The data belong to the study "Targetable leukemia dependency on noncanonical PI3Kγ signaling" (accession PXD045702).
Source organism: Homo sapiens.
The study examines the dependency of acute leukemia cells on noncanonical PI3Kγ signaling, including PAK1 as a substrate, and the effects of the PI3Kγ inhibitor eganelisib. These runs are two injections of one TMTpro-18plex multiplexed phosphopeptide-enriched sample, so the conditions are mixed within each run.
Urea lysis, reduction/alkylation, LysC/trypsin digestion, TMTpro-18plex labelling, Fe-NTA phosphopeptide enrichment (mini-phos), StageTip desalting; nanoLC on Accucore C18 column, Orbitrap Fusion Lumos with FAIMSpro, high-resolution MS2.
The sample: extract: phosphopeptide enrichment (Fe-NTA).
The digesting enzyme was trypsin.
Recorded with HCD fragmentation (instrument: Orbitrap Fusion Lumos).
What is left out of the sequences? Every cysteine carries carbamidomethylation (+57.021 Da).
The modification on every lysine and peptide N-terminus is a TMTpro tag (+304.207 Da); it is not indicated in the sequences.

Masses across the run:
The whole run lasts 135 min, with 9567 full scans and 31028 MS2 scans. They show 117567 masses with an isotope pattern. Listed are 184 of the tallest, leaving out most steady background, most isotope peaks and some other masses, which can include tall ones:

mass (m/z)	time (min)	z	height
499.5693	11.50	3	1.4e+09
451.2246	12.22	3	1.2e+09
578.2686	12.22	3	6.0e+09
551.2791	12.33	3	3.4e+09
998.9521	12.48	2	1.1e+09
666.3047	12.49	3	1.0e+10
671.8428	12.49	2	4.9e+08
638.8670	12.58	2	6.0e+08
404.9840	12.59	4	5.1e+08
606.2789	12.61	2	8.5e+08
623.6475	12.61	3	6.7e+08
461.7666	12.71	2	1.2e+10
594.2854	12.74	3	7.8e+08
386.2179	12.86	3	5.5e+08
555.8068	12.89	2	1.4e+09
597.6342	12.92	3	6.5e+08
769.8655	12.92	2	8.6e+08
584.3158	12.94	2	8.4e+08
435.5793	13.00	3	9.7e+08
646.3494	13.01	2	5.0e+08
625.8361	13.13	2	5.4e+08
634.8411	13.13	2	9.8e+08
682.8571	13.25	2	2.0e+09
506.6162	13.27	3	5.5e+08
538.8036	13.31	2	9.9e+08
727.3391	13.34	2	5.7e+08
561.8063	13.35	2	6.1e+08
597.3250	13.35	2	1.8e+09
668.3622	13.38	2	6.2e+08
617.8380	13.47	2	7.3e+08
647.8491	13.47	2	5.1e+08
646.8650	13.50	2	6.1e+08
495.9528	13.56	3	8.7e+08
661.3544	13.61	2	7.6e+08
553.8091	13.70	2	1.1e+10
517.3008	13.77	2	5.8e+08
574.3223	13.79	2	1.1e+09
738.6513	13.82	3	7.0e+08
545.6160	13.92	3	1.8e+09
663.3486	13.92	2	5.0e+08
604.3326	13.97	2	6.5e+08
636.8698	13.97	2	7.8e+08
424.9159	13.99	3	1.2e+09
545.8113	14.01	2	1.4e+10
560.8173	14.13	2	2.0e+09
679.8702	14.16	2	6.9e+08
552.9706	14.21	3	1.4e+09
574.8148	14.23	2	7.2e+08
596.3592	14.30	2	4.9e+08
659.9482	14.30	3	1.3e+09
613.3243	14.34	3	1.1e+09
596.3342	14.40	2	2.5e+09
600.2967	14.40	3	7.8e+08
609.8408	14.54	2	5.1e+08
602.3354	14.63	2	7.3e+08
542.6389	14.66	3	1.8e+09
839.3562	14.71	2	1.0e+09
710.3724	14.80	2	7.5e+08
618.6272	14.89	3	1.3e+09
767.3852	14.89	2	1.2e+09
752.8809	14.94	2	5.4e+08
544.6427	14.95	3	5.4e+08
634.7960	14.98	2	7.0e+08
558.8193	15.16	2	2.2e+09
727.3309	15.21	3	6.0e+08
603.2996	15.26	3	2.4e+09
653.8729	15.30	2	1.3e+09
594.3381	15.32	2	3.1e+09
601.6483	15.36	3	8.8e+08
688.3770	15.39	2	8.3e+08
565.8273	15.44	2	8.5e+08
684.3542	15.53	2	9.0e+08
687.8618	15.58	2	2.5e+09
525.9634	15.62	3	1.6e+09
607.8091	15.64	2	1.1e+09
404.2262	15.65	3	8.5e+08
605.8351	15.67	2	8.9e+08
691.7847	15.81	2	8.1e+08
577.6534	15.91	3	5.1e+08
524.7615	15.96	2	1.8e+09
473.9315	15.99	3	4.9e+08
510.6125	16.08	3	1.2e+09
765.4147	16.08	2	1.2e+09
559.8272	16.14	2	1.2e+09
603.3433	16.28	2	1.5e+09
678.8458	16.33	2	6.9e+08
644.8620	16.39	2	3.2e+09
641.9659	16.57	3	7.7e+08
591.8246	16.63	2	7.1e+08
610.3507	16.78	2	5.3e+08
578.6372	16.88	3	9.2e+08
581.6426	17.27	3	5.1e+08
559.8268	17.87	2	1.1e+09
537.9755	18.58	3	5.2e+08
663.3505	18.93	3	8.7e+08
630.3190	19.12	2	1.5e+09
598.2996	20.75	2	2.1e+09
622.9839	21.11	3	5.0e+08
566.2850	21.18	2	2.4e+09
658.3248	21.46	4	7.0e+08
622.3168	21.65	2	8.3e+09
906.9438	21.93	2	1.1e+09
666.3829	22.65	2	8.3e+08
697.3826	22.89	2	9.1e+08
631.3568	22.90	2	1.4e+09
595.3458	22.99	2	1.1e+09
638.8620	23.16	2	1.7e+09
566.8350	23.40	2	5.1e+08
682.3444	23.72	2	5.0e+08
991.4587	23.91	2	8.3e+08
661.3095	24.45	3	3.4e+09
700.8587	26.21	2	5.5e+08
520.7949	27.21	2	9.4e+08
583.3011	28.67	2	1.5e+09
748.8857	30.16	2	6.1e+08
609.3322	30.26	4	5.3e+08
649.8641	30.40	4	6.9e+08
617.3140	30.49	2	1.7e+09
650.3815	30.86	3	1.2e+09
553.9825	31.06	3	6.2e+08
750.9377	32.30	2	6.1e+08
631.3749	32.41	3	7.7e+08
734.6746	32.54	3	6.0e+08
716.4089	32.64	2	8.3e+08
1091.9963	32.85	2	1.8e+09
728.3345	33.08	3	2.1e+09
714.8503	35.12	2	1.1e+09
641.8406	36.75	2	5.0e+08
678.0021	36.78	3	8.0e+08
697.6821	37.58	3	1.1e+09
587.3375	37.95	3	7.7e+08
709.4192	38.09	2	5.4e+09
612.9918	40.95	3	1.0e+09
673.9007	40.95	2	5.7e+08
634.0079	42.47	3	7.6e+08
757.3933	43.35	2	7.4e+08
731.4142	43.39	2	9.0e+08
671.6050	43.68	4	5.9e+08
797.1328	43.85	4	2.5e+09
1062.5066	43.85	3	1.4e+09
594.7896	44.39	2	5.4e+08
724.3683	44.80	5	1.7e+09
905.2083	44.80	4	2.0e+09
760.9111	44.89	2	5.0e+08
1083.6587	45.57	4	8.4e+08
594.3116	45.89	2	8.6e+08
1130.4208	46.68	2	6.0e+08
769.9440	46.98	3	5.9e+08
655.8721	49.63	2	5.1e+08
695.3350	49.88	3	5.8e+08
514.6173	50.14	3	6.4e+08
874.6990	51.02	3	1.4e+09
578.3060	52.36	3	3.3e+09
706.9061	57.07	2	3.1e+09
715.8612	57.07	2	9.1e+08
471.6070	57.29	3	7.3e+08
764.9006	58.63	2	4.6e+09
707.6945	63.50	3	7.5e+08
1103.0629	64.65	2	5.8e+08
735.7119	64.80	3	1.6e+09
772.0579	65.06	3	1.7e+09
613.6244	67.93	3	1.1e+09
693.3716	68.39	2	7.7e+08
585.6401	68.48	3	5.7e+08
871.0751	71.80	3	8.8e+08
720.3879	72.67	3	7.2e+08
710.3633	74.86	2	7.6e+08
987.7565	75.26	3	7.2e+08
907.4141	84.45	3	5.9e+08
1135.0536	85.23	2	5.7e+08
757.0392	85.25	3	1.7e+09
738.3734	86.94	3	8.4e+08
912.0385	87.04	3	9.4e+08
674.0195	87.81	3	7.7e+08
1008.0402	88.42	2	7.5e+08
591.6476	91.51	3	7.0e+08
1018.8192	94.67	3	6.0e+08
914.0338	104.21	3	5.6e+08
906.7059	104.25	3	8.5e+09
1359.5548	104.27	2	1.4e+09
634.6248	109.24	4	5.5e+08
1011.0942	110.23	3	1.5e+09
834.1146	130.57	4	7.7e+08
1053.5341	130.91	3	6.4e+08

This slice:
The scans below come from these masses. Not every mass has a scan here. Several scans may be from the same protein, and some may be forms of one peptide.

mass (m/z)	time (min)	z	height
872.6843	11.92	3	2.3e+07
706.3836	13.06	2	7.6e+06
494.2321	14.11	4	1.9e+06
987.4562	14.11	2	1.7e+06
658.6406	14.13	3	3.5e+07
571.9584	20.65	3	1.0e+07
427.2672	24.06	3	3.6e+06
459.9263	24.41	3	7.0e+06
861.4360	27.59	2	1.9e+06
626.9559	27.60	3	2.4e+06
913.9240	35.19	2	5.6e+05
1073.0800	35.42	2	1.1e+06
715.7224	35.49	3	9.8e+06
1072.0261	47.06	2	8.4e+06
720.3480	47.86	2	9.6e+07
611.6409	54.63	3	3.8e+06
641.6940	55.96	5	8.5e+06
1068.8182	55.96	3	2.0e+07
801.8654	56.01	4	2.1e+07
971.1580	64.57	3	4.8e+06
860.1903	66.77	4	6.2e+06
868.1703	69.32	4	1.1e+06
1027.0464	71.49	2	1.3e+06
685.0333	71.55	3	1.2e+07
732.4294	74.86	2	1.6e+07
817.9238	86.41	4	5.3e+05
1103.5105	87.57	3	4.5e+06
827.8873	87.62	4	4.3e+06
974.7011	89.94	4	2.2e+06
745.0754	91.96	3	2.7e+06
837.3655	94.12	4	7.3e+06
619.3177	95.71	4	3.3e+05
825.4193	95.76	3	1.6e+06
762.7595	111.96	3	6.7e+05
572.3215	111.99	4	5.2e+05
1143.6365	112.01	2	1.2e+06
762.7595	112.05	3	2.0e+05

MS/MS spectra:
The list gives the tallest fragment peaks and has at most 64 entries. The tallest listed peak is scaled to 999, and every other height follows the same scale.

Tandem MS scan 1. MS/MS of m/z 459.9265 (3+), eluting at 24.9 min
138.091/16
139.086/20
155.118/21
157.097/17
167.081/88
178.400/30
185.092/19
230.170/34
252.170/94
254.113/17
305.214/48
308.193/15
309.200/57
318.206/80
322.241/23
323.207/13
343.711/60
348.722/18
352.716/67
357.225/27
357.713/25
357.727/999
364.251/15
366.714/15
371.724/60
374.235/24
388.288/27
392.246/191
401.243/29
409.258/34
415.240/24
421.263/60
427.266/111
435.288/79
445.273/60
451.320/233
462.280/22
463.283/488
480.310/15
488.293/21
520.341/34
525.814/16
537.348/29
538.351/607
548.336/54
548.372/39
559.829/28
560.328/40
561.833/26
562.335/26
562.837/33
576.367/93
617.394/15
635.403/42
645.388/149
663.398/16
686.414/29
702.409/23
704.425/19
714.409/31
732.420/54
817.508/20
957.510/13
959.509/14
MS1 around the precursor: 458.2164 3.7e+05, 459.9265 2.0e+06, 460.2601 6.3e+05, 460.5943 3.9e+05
Potential peptides:
1. SALS(+79.97)PSK, probability 99%
Fragment assignments: internal-PS-28 at 157.097 | internal-PS-18 at 167.081 | internal-PS at 185.092 | intact tag at 305.214 | y3-18^2 at 309.200 | y3^2 at 318.206 | y4-98^2 at 352.716 | a1 at 364.251 | b1 at 392.246 | y5-98^2 at 409.258 | parent-98^3 at 427.266 | a2 at 435.288 | b2-18 at 445.273 | y1 at 451.320 | b2 at 463.283 | y2-18 at 520.341 | y2 at 538.351 | a3 at 548.372 | b3 at 576.367 | y3-18 at 617.394 | y3 at 635.403 | b4-98 at 645.388 | y4-98 at 704.425 | y5-98 at 817.508

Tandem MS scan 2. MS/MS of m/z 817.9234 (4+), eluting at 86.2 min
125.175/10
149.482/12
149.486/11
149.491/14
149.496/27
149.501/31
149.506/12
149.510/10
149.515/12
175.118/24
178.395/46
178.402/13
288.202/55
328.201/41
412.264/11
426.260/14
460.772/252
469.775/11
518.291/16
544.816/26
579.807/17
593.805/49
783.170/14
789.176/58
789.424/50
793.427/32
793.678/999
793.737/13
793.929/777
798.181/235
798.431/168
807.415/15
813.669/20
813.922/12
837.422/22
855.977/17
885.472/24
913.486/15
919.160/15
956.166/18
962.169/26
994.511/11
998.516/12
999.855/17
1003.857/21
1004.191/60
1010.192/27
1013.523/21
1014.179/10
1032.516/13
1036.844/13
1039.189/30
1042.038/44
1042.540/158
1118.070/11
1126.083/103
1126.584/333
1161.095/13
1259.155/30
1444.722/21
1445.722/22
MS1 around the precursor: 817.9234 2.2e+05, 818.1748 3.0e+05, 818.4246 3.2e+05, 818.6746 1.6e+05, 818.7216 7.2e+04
Potential peptides:
1. GHRPVS(+79.97)PAPGASGLRPCLWQLETELR, probability 90%
Fragment assignments: y1 at 175.118 | y2 at 288.202 | b3^2 at 328.201 | b5^2 at 426.260 | b6-98^2 at 460.772 | y4 at 518.291 | b8-98^2 at 544.816 | b8^2 at 593.805 | parent-98^4 at 793.427 | parent-17^4 at 813.669 | parent-17^4 isotope at 813.922 | b17-18^2 at 1032.516 | y18^2 at 1042.038 | y20^2 at 1126.083 | y11 at 1444.722 | y11 isotope at 1445.722

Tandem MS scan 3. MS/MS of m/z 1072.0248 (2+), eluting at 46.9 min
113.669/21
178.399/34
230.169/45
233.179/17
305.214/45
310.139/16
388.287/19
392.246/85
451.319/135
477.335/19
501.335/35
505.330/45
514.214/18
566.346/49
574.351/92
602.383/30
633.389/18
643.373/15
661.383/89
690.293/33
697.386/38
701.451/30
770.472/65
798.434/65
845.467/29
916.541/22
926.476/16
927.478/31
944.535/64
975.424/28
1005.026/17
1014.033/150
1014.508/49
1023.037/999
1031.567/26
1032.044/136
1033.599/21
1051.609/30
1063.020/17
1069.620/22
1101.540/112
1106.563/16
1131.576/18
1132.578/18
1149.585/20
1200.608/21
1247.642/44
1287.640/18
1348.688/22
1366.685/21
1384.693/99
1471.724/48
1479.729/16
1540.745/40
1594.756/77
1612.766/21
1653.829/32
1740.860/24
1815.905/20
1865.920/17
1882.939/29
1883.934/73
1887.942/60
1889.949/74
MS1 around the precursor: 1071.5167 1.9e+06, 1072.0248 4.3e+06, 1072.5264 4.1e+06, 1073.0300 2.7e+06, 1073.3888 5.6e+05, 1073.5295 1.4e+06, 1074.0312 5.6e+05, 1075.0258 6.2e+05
Potential peptides:
1. SIS(+79.97)SPSVSSETMDK, probability 90%
2. SISS(+79.97)PSVSSETMDK, probability 10%
Localization is not certain.
Fragment assignments (best match): intact tag at 305.214 | b1 at 392.246 | y1 at 451.319 | a2 at 477.335 | b2 at 505.330 | y2 at 566.346 | b3-98 at 574.351 | b4-98 at 661.383 | y3 at 697.386 | y4 at 798.434 | b6-98 at 845.467 | y5 at 927.478 | b7-98 at 944.535 | y6 at 1014.508 | parent-98^2 at 1023.037 | b8-98 at 1031.567 | parent-18^2 at 1063.020 | y7 at 1101.540 | y8 at 1200.608 | b10-98 at 1247.642 | y9 at 1287.640 | b11-98 at 1348.688 | y10-18 at 1366.685 | y10 at 1384.693 | y11 at 1471.724 | b12-98 at 1479.729 | y12-98 at 1540.745 | b13-98 at 1594.756 | y13-98 at 1653.829

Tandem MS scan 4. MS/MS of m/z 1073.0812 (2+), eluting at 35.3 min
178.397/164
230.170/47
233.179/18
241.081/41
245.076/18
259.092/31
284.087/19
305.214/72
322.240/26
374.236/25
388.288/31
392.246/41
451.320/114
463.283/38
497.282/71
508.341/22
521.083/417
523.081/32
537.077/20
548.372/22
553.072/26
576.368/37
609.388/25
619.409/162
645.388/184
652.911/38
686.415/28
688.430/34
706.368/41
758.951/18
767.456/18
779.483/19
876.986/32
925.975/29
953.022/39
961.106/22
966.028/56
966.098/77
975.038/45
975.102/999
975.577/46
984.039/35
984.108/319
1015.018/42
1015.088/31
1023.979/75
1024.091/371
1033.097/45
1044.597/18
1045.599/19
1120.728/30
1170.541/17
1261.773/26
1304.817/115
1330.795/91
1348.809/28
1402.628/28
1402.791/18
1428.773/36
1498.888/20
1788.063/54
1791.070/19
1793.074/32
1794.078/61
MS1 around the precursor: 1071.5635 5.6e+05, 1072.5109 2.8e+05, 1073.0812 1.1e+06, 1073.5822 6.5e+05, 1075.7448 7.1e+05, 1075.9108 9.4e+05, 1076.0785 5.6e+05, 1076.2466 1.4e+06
Relative to scan 1, the neutral mass is about 767.39 Da heavier. Recurring here: scan 1's b1, b2, b3 and y1. Shifted by that mass: scan 1's y3 to 1402.791 (y7 here).
Potential peptides:
1. SALS(+79.97)PSKS(+79.97)PAK, probability 99%
Fragment assignments: intact tag at 305.214 | b1 at 392.246 | y1 at 451.320 | b2 at 463.283 | a3 at 548.372 | b3 at 576.368 | y3 at 619.409 | b4-98 at 645.388 | y7-98^2 at 652.911 | y4-98 at 688.430 | parent-98^2 at 1024.091 | y5-98 at 1120.728 | b7-98 at 1261.773 | y7-98 at 1304.817 | y7 at 1402.791 | b8-98 at 1428.773

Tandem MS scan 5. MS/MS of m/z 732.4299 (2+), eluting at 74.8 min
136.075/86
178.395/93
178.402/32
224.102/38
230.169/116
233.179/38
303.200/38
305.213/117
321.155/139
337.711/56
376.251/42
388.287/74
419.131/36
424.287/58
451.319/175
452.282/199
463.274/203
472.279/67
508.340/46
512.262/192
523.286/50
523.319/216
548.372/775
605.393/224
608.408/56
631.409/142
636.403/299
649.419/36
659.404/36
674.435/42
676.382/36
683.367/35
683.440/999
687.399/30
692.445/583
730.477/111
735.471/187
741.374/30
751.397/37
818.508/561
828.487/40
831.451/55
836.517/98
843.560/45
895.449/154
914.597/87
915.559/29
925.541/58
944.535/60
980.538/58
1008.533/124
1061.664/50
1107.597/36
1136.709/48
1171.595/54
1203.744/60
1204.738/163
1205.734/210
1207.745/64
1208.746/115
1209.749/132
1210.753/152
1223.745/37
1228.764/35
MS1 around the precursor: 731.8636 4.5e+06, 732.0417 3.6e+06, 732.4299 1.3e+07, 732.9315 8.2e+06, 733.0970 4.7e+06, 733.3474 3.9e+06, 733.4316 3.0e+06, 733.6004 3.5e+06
Potential peptides:
1. FALVT(+79.97)PK, probability 99%
Fragment assignments: intact tag at 305.213 | a1 at 424.287 | y1 at 451.319 | b1 at 452.282 | b2 at 523.319 | y2 at 548.372 | a3 at 608.408 | y3-98 at 631.409 | b3 at 636.403 | parent-98^2 at 683.440 | y4-98 at 730.477 | b4 at 735.471 | b5-98 at 818.508 | y5-98 at 843.560 | y6-98 at 914.597 | b6-98 at 915.559

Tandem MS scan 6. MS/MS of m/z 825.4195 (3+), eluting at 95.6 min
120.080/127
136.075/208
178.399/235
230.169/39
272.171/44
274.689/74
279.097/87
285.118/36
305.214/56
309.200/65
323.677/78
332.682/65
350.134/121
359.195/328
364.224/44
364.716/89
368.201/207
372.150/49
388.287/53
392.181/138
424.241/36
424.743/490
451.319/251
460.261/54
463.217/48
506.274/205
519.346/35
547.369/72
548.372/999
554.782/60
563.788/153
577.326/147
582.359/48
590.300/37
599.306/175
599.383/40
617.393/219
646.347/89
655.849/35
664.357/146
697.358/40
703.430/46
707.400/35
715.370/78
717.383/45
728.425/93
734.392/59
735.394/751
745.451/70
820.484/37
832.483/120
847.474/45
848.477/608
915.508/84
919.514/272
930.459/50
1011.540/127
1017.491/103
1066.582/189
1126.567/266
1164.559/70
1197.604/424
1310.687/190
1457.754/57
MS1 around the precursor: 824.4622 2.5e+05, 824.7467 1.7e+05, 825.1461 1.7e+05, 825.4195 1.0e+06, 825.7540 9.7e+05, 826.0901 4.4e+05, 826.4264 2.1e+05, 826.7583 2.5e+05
Potential peptides:
1. SGQSALYDALFSSQS(+79.97)PK, probability 99%
Fragment assignments: imm F at 120.080 | imm Y at 136.075 | y2^2 at 274.689 | internal-YD at 279.097 | intact tag at 305.214 | y3-98^2 at 309.200 | internal-YDA at 350.134 | internal-LYD at 392.181 | y1 at 451.319 | y6-98^2 at 460.261 | internal-ALYD at 463.217 | y2 at 548.372 | b3 at 577.326 | y3-98 at 617.393 | b4-18 at 646.347 | b4 at 664.357 | y3-18 at 697.358 | a5 at 707.400 | y3 at 715.370 | b5-18 at 717.383 | b5 at 735.394 | y4-98 at 745.451 | a6 at 820.484 | y5-98 at 832.483 | b6 at 848.477 | y6-98 at 919.514 | y5 at 930.459 | b7 at 1011.540 | y6 at 1017.491 | y7-98 at 1066.582 | b8 at 1126.567 | y7 at 1164.559 | b9 at 1197.604 | b10 at 1310.687 | b11 at 1457.754

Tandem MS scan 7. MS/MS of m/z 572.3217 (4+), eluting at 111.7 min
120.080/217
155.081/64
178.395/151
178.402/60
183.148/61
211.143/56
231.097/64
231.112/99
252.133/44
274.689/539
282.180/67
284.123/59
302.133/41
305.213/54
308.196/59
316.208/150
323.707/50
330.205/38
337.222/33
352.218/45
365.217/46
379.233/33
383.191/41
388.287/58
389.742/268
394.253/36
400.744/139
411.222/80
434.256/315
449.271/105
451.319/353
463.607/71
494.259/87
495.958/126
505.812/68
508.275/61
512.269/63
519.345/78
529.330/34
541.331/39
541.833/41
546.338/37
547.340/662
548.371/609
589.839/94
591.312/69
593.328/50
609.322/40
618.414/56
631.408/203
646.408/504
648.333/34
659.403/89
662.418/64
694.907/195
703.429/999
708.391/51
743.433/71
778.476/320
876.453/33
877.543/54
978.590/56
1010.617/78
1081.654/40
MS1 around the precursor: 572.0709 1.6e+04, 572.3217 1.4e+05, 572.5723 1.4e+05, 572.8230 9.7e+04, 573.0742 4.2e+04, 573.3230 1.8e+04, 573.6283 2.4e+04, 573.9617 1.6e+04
Potential peptides:
1. ELVGPPLAETVFT(+79.97)PK, probability 99%
Fragment assignments: imm F at 120.080 | internal-GP at 155.081 | internal-PL-28 at 183.148 | internal-PL at 211.143 | internal-ET at 231.097 | internal-GPP at 252.133 | y2^2 at 274.689 | internal-PLA at 282.180 | internal-AET-18 at 284.123 | internal-AET at 302.133 | intact tag at 305.213 | internal-PPL at 308.196 | y3-98^2 at 316.208 | internal-GPPL at 365.217 | internal-PPLA at 379.233 | y4-98^2 at 389.742 | internal-PLAE at 411.222 | b1 at 434.256 | y1 at 451.319 | internal-PPLAE at 508.275 | internal-PLAET at 512.269 | a2 at 519.345 | b2-18 at 529.330 | b2 at 547.340 | y2 at 548.371 | y8-98^2 at 589.839 | internal-PPLAET at 609.322 | a3 at 618.414 | y3-98 at 631.408 | b3 at 646.408 | y10-98^2 at 694.907 | b4 at 703.429 | y11-98^2 at 743.433 | y4-98 at 778.476 | y4 at 876.453 | y5-98 at 877.543 | y6-98 at 978.590 | b7 at 1010.617 | b8 at 1081.654

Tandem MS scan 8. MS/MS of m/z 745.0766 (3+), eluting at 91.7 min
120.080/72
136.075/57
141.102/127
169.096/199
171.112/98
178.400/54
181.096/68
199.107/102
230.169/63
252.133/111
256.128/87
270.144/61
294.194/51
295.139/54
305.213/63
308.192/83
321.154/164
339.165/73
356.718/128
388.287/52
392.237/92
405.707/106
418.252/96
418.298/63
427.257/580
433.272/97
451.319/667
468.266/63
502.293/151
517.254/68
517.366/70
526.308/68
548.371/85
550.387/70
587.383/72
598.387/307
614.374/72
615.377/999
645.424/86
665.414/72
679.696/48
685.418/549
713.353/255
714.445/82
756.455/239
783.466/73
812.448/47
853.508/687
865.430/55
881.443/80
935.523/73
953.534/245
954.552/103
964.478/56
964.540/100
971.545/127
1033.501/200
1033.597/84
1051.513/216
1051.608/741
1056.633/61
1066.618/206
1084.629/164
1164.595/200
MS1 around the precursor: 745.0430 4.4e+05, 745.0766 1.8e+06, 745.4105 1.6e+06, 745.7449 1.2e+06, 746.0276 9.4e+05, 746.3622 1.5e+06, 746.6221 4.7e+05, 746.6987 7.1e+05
Potential peptides:
1. QS(+79.97)LPATSIPTPASFK, probability 99%
Fragment assignments: imm F at 120.080 | internal-PA-28 at 141.102 | internal-PA at 169.096 | internal-PT-28 at 171.112 | internal-PT-18 at 181.096 | internal-PT at 199.107 | internal-PAT-18 at 252.133 | internal-PAS at 256.128 | internal-PAT at 270.144 | intact tag at 305.213 | y5-18^2 at 418.252 | y5^2 at 427.257 | b1 at 433.272 | y1 at 451.319 | b2-98 at 502.293 | y7^2 at 526.308 | y2 at 598.387 | b3-98 at 615.377 | y3 at 685.418 | b3 at 713.353 | y4 at 756.455 | b5-98 at 783.466 | y5 at 853.508 | b5 at 881.443 | y6 at 954.552 | b6-18 at 964.478 | b7-98 at 971.545 | y7-18 at 1033.597 | b7-18 at 1051.513 | y7 at 1051.608 | b8-98 at 1084.629 | b8-18 at 1164.595

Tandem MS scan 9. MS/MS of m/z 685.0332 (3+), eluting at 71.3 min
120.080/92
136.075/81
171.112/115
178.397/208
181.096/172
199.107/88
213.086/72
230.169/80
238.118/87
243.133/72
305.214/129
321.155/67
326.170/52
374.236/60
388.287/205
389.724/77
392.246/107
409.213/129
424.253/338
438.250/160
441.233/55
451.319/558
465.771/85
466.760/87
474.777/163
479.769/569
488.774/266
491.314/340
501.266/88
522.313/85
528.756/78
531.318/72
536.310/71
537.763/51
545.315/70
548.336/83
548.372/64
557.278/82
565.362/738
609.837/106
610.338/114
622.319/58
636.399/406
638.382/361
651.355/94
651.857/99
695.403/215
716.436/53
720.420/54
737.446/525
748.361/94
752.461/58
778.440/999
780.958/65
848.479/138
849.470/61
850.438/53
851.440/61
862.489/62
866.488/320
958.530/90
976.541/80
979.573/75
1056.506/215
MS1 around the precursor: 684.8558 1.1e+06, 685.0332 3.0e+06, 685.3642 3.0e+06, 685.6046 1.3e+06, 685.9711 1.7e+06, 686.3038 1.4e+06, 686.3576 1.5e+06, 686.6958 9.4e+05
Potential peptides:
1. SVFGT(+79.97)PTLETANK, probability 99%
Fragment assignments: imm F at 120.080 | internal-PT-28 at 171.112 | internal-PT-18 at 181.096 | internal-PT at 199.107 | internal-LE at 243.133 | intact tag at 305.214 | b1 at 392.246 | internal-PTLE at 441.233 | y1 at 451.319 | b2 at 491.314 | y2-17 at 548.336 | y2 at 565.362 | y3 at 636.399 | b3 at 638.382 | b4 at 695.403 | y4-17 at 720.420 | y4 at 737.446 | b5-98 at 778.440 | y5-18 at 848.479 | y5-17 at 849.470 | y5 at 866.488 | b7-98 at 976.541 | y6 at 979.573 | b7-18 at 1056.506

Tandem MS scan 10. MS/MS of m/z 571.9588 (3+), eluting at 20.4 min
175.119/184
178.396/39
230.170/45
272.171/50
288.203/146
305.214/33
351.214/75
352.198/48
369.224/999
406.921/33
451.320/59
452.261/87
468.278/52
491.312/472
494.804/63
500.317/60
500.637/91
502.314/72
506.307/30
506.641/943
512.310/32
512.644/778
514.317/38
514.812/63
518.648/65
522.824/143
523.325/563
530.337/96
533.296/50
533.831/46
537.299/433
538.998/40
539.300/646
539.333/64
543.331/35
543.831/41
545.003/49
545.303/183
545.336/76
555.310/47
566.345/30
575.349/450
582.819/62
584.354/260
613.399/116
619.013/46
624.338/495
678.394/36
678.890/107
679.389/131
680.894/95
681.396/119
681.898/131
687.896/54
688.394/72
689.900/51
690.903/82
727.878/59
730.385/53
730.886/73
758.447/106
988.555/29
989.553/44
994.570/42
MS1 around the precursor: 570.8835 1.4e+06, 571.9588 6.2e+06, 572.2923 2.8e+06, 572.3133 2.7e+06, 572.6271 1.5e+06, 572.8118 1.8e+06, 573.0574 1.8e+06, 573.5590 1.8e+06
Potential peptides:
1. YS(+79.97)PKT(+79.97)PPR, probability 99%
Fragment assignments: y1 at 175.119 | y2 at 272.171 | intact tag at 305.214 | y3-18 at 351.214 | y3-17 at 352.198 | y3 at 369.224 | y4-98 at 452.261 | b1 at 468.278 | y6-98^2 at 491.312 | b4-98^2 at 533.831 | b2-98 at 537.299 | parent-98^3 at 539.300 | b4^2 at 582.819 | b5-98^2 at 624.338

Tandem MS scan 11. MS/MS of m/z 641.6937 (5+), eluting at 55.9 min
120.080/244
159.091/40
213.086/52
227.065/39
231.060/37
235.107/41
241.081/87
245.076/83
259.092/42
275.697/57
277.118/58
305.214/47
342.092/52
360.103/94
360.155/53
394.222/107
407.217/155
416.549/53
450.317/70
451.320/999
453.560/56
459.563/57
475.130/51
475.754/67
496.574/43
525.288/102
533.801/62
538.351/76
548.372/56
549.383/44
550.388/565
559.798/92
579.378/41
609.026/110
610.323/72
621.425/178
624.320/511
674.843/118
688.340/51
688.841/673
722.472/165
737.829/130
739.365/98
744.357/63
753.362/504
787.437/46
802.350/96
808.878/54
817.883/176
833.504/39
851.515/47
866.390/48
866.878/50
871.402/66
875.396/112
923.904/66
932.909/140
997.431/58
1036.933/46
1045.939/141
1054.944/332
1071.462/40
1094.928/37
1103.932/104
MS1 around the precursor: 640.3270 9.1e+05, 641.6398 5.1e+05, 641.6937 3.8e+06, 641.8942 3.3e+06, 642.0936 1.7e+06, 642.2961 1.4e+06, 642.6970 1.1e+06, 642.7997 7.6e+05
Potential peptides:
1. NRPDYVS(+79.97)EEEEDDEDFETAVK, probability 99%
Fragment assignments: imm F at 120.080 | internal-PD at 213.086 | internal-ED-18 at 227.065 | internal-DD at 231.060 | internal-EE-18 at 241.081 | internal-ED at 245.076 | internal-EE at 259.092 | y2^2 at 275.697 | internal-FE at 277.118 | intact tag at 305.214 | internal-EDD-18 at 342.092 | internal-EDD at 360.103 | b4^2 at 394.222 | y1 at 451.320 | internal-DDED at 475.130 | b5^2 at 475.754 | b6^2 at 525.288 | y2 at 550.388 | b7-98^2 at 559.798 | y3 at 621.425 | b8-98^2 at 624.320 | b9-98^2 at 688.841 | y4 at 722.472 | b9^2 at 737.829 | b10-98^2 at 753.362 | b4 at 787.437 | b10^2 at 802.350 | b11-98^2 at 817.883 | y5-18 at 833.504 | y5 at 851.515 | b11^2 at 866.878 | b12-98^2 at 875.396 | b13-98^2 at 932.909 | b14-98^2 at 997.431 | b15-98^2 at 1054.944 | b15-18^2 at 1094.928 | b15^2 at 1103.932

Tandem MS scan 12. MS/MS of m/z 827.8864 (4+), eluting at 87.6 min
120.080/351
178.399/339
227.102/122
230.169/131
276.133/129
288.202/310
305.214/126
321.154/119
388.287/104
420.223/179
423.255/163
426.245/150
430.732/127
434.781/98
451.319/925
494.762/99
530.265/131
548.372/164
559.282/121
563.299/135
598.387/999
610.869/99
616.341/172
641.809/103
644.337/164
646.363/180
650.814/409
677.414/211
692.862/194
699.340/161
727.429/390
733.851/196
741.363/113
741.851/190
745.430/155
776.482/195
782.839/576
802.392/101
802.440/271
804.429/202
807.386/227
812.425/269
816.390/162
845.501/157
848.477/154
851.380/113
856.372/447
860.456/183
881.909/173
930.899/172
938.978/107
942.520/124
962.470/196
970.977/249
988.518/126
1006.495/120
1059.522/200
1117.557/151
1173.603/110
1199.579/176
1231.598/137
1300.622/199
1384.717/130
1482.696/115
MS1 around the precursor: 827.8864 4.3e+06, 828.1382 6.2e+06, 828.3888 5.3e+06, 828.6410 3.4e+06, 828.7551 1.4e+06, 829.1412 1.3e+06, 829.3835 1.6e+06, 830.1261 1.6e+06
Potential peptides:
1. FGHVDQENS(+79.97)PSFMFQGSSNTEFK, probability 99%
Fragment assignments: imm F at 120.080 | internal-FQ at 276.133 | intact tag at 305.214 | b5^2 at 430.732 | y1 at 451.319 | b6^2 at 494.762 | b7^2 at 559.282 | y2 at 598.387 | b3 at 646.363 | b9-98^2 at 650.814 | b10-98^2 at 699.340 | y3 at 727.429 | b4 at 745.430 | b11-18^2 at 782.839 | b12-98^2 at 816.390 | b12-18^2 at 856.372 | b5 at 860.456 | b13-98^2 at 881.909 | b13^2 at 930.899 | y5 at 942.520 | b6 at 988.518 | b7 at 1117.557 | y8 at 1173.603 | b8 at 1231.598 | b9-98 at 1300.622

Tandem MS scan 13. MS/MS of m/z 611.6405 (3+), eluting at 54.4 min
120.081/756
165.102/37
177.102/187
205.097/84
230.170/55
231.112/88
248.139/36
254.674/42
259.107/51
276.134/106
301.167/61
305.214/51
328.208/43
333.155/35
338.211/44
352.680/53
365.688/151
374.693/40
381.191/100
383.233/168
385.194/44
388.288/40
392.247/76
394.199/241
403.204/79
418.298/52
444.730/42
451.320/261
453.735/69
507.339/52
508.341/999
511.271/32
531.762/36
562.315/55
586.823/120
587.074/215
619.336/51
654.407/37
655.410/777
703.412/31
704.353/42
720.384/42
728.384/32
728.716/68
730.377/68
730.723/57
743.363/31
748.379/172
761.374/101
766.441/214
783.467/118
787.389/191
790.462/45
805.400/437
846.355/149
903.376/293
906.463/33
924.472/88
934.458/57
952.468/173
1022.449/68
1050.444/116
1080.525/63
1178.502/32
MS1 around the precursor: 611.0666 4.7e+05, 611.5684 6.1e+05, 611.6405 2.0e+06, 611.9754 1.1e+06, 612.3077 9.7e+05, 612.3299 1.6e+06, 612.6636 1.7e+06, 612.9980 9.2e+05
Potential peptides:
1. STS(+79.97)GEGFQFGK, probability 60%
2. ST(+79.97)SGEGFQFGK, probability 35%
Localization is not certain.
Fragment assignments (best match): imm F at 120.081 | internal-GF-28 at 177.102 | internal-GF at 205.097 | internal-FQ-28 at 248.139 | y2^2 at 254.674 | internal-FQ at 276.134 | intact tag at 305.214 | y3^2 at 328.208 | internal-GFQ at 333.155 | b1 at 392.247 | y1 at 451.320 | y2 at 508.341 | b3-98 at 562.315 | b4-98 at 619.336 | y3 at 655.410 | b5-98 at 748.379 | y4-17 at 766.441 | y4 at 783.467 | b6-98 at 805.400 | b5 at 846.355 | b6 at 903.376 | b7-98 at 952.468 | a7 at 1022.449 | b7 at 1050.444 | b8-98 at 1080.525 | b8 at 1178.502

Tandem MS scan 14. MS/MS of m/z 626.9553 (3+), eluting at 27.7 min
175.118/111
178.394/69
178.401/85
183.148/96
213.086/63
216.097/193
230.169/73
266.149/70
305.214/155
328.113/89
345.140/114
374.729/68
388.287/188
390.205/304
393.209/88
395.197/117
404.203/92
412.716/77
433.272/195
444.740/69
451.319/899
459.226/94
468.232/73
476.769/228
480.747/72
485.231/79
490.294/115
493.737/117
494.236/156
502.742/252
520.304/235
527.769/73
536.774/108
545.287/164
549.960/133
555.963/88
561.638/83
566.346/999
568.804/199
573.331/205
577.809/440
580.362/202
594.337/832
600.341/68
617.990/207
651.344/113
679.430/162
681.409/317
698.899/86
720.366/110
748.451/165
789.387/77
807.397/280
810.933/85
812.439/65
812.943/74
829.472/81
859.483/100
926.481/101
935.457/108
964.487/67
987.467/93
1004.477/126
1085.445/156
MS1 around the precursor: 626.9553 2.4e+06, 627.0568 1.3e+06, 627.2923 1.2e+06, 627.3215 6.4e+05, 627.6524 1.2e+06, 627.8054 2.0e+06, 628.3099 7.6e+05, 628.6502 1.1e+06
Potential peptides:
1. QSMS(+79.97)SQS(+79.97)LDK, probability 70%
2. QSMSS(+79.97)QS(+79.97)LDK, probability 30%
Localization is not certain.
Fragment assignments (best match): intact tag at 305.214 | y4-98^2 at 374.729 | b1 at 433.272 | y1 at 451.319 | b2 at 520.304 | y2 at 566.346 | b3 at 651.344 | y3 at 679.430 | b4-98 at 720.366 | y4-98 at 748.451 | b5-98 at 807.397 | b6-98 at 935.457

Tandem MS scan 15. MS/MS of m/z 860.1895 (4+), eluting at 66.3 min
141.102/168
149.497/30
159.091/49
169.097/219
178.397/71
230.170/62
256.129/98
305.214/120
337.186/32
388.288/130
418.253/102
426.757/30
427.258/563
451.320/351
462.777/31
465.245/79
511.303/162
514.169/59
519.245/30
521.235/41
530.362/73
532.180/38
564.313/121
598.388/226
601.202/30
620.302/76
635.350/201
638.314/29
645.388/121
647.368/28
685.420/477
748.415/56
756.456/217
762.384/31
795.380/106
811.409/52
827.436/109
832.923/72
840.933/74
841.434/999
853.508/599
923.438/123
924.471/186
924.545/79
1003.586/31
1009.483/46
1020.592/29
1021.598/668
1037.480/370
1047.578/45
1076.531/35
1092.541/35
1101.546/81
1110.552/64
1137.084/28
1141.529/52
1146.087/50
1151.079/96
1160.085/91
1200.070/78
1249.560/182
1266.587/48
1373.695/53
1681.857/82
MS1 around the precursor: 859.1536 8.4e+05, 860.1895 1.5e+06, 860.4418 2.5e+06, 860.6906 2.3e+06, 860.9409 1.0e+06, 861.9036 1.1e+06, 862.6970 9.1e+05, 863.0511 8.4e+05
Potential peptides:
1. CVACQNPDKPS(+79.97)PSTSVPAPASFK, probability 95%
Fragment assignments: internal-PA-28 at 141.102 | internal-PA at 169.097 | internal-PAS at 256.129 | intact tag at 305.214 | internal-PAPA at 337.186 | y5-18^2 at 418.253 | y5^2 at 427.258 | y1 at 451.320 | y6^2 at 462.777 | b1 at 465.245 | y7^2 at 511.303 | internal-KP at 530.362 | b2 at 564.313 | y2 at 598.388 | b3 at 635.350 | internal-PDK at 645.388 | y3 at 685.420 | y4 at 756.456 | b4 at 795.380 | b9-17^2 at 832.923 | b9^2 at 841.434 | y5 at 853.508 | b5 at 923.438 | b11-98^2 at 924.471 | y6 at 924.545 | y7-18 at 1003.586 | a6 at 1009.483 | y7 at 1021.598 | b6 at 1037.480 | b15-98^2 at 1110.552 | b16-98^2 at 1160.085 | b16-18^2 at 1200.070 | b8 at 1249.560 | b9 at 1681.857

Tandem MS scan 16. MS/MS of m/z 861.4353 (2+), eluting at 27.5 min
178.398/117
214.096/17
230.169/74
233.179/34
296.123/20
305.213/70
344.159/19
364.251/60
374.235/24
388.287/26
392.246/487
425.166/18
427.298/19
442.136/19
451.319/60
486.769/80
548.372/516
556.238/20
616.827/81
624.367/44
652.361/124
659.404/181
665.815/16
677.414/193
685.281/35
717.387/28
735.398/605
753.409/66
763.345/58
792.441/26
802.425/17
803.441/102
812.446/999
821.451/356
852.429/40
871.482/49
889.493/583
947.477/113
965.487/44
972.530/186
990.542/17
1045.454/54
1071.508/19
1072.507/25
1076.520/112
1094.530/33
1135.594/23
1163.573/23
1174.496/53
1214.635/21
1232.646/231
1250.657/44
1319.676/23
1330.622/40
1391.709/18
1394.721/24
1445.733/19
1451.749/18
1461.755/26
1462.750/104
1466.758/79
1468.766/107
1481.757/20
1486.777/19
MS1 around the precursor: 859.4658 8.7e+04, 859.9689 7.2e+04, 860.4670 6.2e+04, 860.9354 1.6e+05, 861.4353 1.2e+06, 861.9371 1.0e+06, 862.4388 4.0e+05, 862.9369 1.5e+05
Potential peptides:
1. SPYT(+79.97)PDEPK, probability 99%
Fragment assignments: intact tag at 305.213 | a1 at 364.251 | b1 at 392.246 | internal-PYT(+79.97) at 442.136 | y1 at 451.319 | y6-98^2 at 486.769 | y2 at 548.372 | y8-98^2 at 616.827 | a3 at 624.367 | b3 at 652.361 | y3-18 at 659.404 | y8^2 at 665.815 | y3 at 677.414 | b4-98 at 735.398 | y4 at 792.441 | parent-98^2 at 812.446 | parent-18^2 at 852.429 | y5-18 at 871.482 | y5 at 889.493 | b6-98 at 947.477 | y6-98 at 972.530 | b6 at 1045.454 | b7-98 at 1076.520 | y7-98 at 1135.594 | b7 at 1174.496 | y8-98 at 1232.646 | y8 at 1330.622

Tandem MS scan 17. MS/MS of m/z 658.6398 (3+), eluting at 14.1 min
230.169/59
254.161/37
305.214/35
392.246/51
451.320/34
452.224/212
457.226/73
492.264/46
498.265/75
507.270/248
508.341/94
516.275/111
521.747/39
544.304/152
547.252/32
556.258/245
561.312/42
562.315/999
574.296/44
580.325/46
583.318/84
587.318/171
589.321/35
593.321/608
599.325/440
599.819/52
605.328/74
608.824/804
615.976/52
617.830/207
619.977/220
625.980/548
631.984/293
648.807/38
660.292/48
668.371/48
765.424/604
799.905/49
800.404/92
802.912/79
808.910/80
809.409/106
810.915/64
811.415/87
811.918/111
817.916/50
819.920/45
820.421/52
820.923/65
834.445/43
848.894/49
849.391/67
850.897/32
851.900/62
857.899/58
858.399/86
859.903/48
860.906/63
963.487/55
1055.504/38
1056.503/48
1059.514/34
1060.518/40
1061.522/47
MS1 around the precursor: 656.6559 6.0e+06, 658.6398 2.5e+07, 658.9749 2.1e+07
Potential peptides:
1. SST(+79.97)PRES(+79.97)PCGK, probability 85%
2. SS(+79.97)TPRES(+79.97)PCGK, probability 10%
Localization is not certain.
Fragment assignments (best match): internal-PR at 254.161 | intact tag at 305.214 | b1 at 392.246 | y1 at 451.320 | b5^2 at 457.226 | y2 at 508.341 | b6^2 at 521.747 | b7-98^2 at 556.258 | b3-98 at 562.315 | y8-98^2 at 608.824 | parent-98^3 at 625.980 | y8-18^2 at 648.807 | b3 at 660.292 | y3 at 668.371 | y4 at 765.424 | y5-98 at 834.445 | y6-98 at 963.487

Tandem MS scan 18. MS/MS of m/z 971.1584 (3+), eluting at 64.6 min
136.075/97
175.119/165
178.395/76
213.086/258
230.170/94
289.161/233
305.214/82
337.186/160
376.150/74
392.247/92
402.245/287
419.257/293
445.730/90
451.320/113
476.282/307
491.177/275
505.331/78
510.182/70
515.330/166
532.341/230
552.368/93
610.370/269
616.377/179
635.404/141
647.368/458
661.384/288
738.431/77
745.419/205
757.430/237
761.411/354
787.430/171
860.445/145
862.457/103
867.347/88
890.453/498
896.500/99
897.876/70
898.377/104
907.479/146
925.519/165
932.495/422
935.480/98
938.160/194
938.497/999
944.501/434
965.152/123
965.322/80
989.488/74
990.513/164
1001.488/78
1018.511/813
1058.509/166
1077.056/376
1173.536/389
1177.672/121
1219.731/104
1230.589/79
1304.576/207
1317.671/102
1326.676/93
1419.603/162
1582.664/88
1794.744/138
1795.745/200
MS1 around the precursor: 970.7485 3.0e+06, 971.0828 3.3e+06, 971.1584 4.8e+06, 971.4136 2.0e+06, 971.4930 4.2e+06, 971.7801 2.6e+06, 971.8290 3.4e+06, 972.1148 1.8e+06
Relative to scan 3, the neutral mass is about 768.42 Da heavier. Recurring here: that scan's b1 and b2. Shifted by that mass: that scan's y1 to 1219.731 (y8 here).
Potential peptides:
1. SISS(+79.97)PSVSSETMDKPVDLSTR, probability 75%
2. SIS(+79.97)SPSVSSETMDKPVDLSTR, probability 15%
Localization is not certain.
Fragment assignments (best match): y1 at 175.119 | intact tag at 305.214 | b1 at 392.247 | y4 at 476.282 | b2 at 505.331 | y8^2 at 610.370 | b4-98 at 661.384 | y7 at 787.430 | y14^2 at 935.480 | parent-98^3 at 938.497 | parent-18^3 at 965.152 | y17^2 at 1077.056 | y8 at 1219.731

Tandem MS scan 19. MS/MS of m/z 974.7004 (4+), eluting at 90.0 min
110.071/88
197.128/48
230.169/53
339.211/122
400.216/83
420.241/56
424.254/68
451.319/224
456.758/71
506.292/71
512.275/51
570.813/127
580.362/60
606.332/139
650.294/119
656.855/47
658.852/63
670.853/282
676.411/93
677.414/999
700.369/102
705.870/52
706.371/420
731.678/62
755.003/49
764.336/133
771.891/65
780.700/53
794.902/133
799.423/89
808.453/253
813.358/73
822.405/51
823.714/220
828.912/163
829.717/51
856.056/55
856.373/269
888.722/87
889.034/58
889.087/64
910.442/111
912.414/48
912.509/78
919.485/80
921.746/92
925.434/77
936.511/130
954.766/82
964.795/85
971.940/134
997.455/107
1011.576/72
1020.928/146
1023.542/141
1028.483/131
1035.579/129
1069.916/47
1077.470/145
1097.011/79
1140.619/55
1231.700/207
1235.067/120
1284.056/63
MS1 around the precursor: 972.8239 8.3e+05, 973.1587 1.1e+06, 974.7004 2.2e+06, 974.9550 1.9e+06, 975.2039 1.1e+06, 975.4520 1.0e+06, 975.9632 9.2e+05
Potential peptides:
1. DDDAYKT(+79.97)EDS(+79.97)DDIHFEPVVQMPEK, probability 98%
Fragment assignments: imm H at 110.071 | internal-PV at 197.128 | y3^2 at 339.211 | b1 at 420.241 | internal-PVVQ at 424.254 | y1 at 451.319 | y2 at 580.362 | b3 at 650.294 | b6^2 at 658.852 | y3 at 677.414 | b7-98^2 at 700.369 | y4 at 808.453 | b9-98^2 at 822.405 | b16^3 at 889.034 | y5-17 at 919.485 | y5 at 936.511 | b12-98^2 at 1020.928 | y6 at 1035.579 | b12^2 at 1069.916 | b13-98^2 at 1077.470 | y8 at 1231.700 | b16-98^2 at 1284.056

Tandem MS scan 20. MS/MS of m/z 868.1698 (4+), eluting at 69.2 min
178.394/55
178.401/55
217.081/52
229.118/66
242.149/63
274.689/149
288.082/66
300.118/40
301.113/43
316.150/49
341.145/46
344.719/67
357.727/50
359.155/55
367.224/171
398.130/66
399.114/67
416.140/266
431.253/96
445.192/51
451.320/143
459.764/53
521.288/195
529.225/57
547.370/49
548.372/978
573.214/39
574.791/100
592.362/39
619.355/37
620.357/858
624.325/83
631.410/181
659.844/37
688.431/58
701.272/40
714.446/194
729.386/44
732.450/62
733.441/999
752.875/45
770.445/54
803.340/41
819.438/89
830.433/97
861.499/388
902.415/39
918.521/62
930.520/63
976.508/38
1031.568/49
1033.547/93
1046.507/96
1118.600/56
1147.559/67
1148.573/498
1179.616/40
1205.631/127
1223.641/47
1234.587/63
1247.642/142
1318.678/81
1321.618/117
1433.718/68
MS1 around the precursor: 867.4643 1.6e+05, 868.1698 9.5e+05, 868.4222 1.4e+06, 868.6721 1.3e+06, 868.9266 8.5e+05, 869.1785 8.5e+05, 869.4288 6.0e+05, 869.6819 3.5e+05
Potential peptides:
1. TDVIQGDDVADATSEVEVSSTSETT(+79.97)PK, probability 99%
Fragment assignments: internal-SE at 217.081 | internal-EV at 229.118 | internal-IQ at 242.149 | y2^2 at 274.689 | internal-GDD at 288.082 | internal-QGD at 301.113 | internal-SEV at 316.150 | internal-ADAT at 359.155 | internal-QGDD at 416.140 | y5-98^2 at 431.253 | internal-SEVE at 445.192 | y1 at 451.320 | b2 at 521.288 | y2 at 548.372 | a3 at 592.362 | b3 at 620.357 | y3-98 at 631.410 | y3 at 729.386 | y4-98 at 732.450 | b4 at 733.441 | y4 at 830.433 | b5 at 861.499 | b6 at 918.521 | b7 at 1033.547 | y6 at 1046.507 | y7 at 1147.559 | b8 at 1148.573 | y9-98 at 1223.641 | y8 at 1234.587 | b9 at 1247.642 | b10 at 1318.678 | y9 at 1321.618 | b11 at 1433.718

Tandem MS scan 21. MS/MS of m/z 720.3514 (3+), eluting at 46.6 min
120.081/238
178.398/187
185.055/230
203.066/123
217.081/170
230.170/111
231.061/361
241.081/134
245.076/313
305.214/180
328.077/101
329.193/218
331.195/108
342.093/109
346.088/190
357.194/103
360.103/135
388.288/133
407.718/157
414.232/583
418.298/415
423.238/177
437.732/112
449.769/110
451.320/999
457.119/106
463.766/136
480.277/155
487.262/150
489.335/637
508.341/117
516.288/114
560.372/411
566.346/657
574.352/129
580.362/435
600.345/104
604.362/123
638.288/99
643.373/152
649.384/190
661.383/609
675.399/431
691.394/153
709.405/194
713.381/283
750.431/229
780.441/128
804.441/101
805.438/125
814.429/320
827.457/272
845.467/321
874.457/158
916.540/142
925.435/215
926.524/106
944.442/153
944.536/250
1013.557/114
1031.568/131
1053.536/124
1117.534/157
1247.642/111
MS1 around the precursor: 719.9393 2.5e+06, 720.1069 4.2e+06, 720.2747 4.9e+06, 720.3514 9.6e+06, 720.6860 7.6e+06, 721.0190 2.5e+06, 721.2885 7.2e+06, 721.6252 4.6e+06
Potential peptides:
1. SIS(+79.97)SPSVSSETM(+15.99)DK, probability 45%
2. SISS(+79.97)PSVSSETM(+15.99)DK, probability 35%
3. S(+79.97)ISSPSVSSETM(+15.99)DK, probability 15%
Localization is not certain.
Fragment assignments (best match): intact tag at 305.214 | y3^2 at 357.194 | y4^2 at 407.718 | y1 at 451.320 | y2 at 566.346 | b3-98 at 574.352 | y3-64 at 649.384 | b4-98 at 661.383 | y3 at 713.381 | y4-64 at 750.431 | y4 at 814.429 | b6-98 at 845.467 | b6-18 at 925.435 | b7-98 at 944.536 | b8-98 at 1031.568 | y7-64 at 1053.536 | y7 at 1117.534 | b10-98 at 1247.642

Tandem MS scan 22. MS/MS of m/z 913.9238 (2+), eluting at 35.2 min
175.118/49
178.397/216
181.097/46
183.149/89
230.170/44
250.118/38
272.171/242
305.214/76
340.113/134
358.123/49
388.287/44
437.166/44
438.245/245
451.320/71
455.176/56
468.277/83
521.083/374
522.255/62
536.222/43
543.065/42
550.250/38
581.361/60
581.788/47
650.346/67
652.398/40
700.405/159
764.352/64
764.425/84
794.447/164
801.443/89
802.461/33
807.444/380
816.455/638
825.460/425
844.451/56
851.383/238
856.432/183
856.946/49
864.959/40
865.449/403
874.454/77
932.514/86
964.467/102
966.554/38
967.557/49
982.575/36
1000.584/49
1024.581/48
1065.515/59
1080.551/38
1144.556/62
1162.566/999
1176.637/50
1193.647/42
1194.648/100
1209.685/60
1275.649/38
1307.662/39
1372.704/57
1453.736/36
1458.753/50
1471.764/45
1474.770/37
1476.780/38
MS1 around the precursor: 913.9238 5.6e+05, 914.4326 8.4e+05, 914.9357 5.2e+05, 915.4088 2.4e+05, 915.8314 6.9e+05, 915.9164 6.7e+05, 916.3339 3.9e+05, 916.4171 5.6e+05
Potential peptides:
1. YIASVQGST(+79.97)PS(+79.97)PR, probability 60%
2. YIASVQGS(+79.97)TPS(+79.97)PR, probability 20%
3. YIAS(+79.97)VQGSTPS(+79.97)PR, probability 10%
Localization is not certain.
Fragment assignments (best match): y1 at 175.118 | y2 at 272.171 | intact tag at 305.214 | y4-98 at 438.245 | b1 at 468.277 | y4 at 536.222 | b2 at 581.361 | b3 at 652.398 | b6 at 966.554 | b9-98 at 1193.647

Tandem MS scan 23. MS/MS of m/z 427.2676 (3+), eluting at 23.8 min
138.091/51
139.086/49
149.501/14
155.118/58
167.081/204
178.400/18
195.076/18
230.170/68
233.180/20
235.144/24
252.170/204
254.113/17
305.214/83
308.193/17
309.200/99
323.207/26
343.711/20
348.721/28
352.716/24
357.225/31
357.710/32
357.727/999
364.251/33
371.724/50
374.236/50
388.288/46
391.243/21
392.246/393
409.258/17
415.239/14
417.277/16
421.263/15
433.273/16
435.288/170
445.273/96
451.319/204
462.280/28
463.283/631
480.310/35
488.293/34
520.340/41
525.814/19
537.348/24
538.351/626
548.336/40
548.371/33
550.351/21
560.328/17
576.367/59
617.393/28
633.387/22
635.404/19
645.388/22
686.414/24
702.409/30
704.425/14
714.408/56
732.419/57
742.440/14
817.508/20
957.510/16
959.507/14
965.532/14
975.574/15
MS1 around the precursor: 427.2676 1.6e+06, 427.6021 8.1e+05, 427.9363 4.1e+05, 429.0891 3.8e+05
Against scan 1, the neutral mass is about 97.98 Da lighter. The peaks in common include that scan's b1, b2, b3, y1, y2 and y3.
Potential peptides:
1. SALS(-18.01)PSK, probability 85%
Fragment assignments: internal-S(-18.01)P-28 at 139.086 | internal-S(-18.01)P at 167.081 | internal-S(-18.01)PS at 254.113 | intact tag at 305.214 | y3-18^2 at 309.200 | y4-18^2 at 343.711 | y4^2 at 352.716 | a1 at 364.251 | b1 at 392.246 | y5^2 at 409.258 | parent-18^3 at 421.263 | a2 at 435.288 | b2-18 at 445.273 | y1 at 451.319 | b2 at 463.283 | y2-18 at 520.340 | y2 at 538.351 | a3 at 548.371 | b3 at 576.367 | y3-18 at 617.393 | y3 at 635.404 | b4 at 645.388 | y4-18 at 686.414 | y4 at 704.425 | b5 at 742.440 | y5 at 817.508

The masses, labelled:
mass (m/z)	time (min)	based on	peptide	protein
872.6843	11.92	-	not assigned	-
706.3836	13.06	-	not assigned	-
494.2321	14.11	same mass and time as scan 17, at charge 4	SST(+79.97)PRES(+79.97)PCGK (site uncertain)	RANBP2 (or a close relative)
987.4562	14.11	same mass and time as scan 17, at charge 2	SST(+79.97)PRES(+79.97)PCGK (site uncertain)	RANBP2 (or a close relative)
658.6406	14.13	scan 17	SST(+79.97)PRES(+79.97)PCGK (site uncertain)	RANBP2 (or a close relative)
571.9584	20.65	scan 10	YS(+79.97)PKT(+79.97)PPR	RANBP2 (or a close relative)
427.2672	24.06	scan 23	SALS(-18.01)PSK	RANBP2 (or a close relative)
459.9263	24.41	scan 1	SALS(+79.97)PSK	RANBP2 (or a close relative)
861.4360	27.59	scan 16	SPYT(+79.97)PDEPK	APBA1
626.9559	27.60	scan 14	QSMS(+79.97)SQS(+79.97)LDK (site uncertain)	APBA1
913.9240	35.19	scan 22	YIASVQGST(+79.97)PS(+79.97)PR (site uncertain)	RANBP2
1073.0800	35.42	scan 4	SALS(+79.97)PSKS(+79.97)PAK	RANBP2 (or a close relative)
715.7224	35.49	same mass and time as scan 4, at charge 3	SALS(+79.97)PSKS(+79.97)PAK	RANBP2 (or a close relative)
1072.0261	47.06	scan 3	SIS(+79.97)SPSVSSETMDK (site uncertain)	RANBP2
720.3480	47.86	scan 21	SIS(+79.97)SPSVSSETM(+15.99)DK (site uncertain)	RANBP2
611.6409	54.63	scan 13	STS(+79.97)GEGFQFGK (site uncertain)	RANBP2 (or a close relative)
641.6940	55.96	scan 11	NRPDYVS(+79.97)EEEEDDEDFETAVK	RANBP2
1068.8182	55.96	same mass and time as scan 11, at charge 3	NRPDYVS(+79.97)EEEEDDEDFETAVK	RANBP2
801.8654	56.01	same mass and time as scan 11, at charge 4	NRPDYVS(+79.97)EEEEDDEDFETAVK	RANBP2
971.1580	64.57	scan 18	SISS(+79.97)PSVSSETMDKPVDLSTR (site uncertain)	RANBP2
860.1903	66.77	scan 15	CVACQNPDKPS(+79.97)PSTSVPAPASFK	RANBP2
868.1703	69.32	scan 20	TDVIQGDDVADATSEVEVSSTSETT(+79.97)PK	RANBP2
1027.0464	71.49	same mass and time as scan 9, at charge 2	SVFGT(+79.97)PTLETANK	RANBP2
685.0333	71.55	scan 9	SVFGT(+79.97)PTLETANK	RANBP2
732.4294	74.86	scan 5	FALVT(+79.97)PK	RANBP2
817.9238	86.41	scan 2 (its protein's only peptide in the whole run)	GHRPVS(+79.97)PAPGASGLRPCLWQLETELR	RLF (rests on one peptide)
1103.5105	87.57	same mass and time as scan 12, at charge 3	FGHVDQENS(+79.97)PSFMFQGSSNTEFK	RANBP2
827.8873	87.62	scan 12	FGHVDQENS(+79.97)PSFMFQGSSNTEFK	RANBP2
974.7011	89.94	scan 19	DDDAYKT(+79.97)EDS(+79.97)DDIHFEPVVQMPEK	RANBP2 (or a close relative)
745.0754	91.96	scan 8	QS(+79.97)LPATSIPTPASFK	RANBP2
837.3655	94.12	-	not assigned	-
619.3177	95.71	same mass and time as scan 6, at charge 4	SGQSALYDALFSSQS(+79.97)PK	RANBP2 (or a close relative)
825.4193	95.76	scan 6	SGQSALYDALFSSQS(+79.97)PK	RANBP2 (or a close relative)
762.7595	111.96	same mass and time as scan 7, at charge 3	ELVGPPLAETVFT(+79.97)PK	RANBP2
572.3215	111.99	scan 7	ELVGPPLAETVFT(+79.97)PK	RANBP2
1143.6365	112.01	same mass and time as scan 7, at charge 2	ELVGPPLAETVFT(+79.97)PK	RANBP2
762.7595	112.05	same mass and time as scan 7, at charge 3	ELVGPPLAETVFT(+79.97)PK	RANBP2

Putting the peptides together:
- Scans 1, 3, 4, 5, 6, 7, 8, 9, 10, 11, 12, 13, 15, 17, 18, 19, 20, 21, 22 and 23: 18 peptides of E3 SUMO-protein ligase RanBP2 (RANBP2, P49792). These scans cover residues 11-23, 380-396, 795-802, 1140-1152, 1384-1398, 1408-1414, 1508-1522, 1563-1585, 1861-1883, 1953-1963, 1999-2022, 2273-2283, 2456-2466, 2480-2506, 2662-2682 and 2802-2822 of its 3224 residues. 7 of the peptides could also come from a close relative.
- Scans 14 and 16: 2 peptides of Amyloid-beta A4 precursor protein-binding family A member 1 (APBA1, Q02410). These scans cover residues 279-288 and 367-375 of its 837 residues.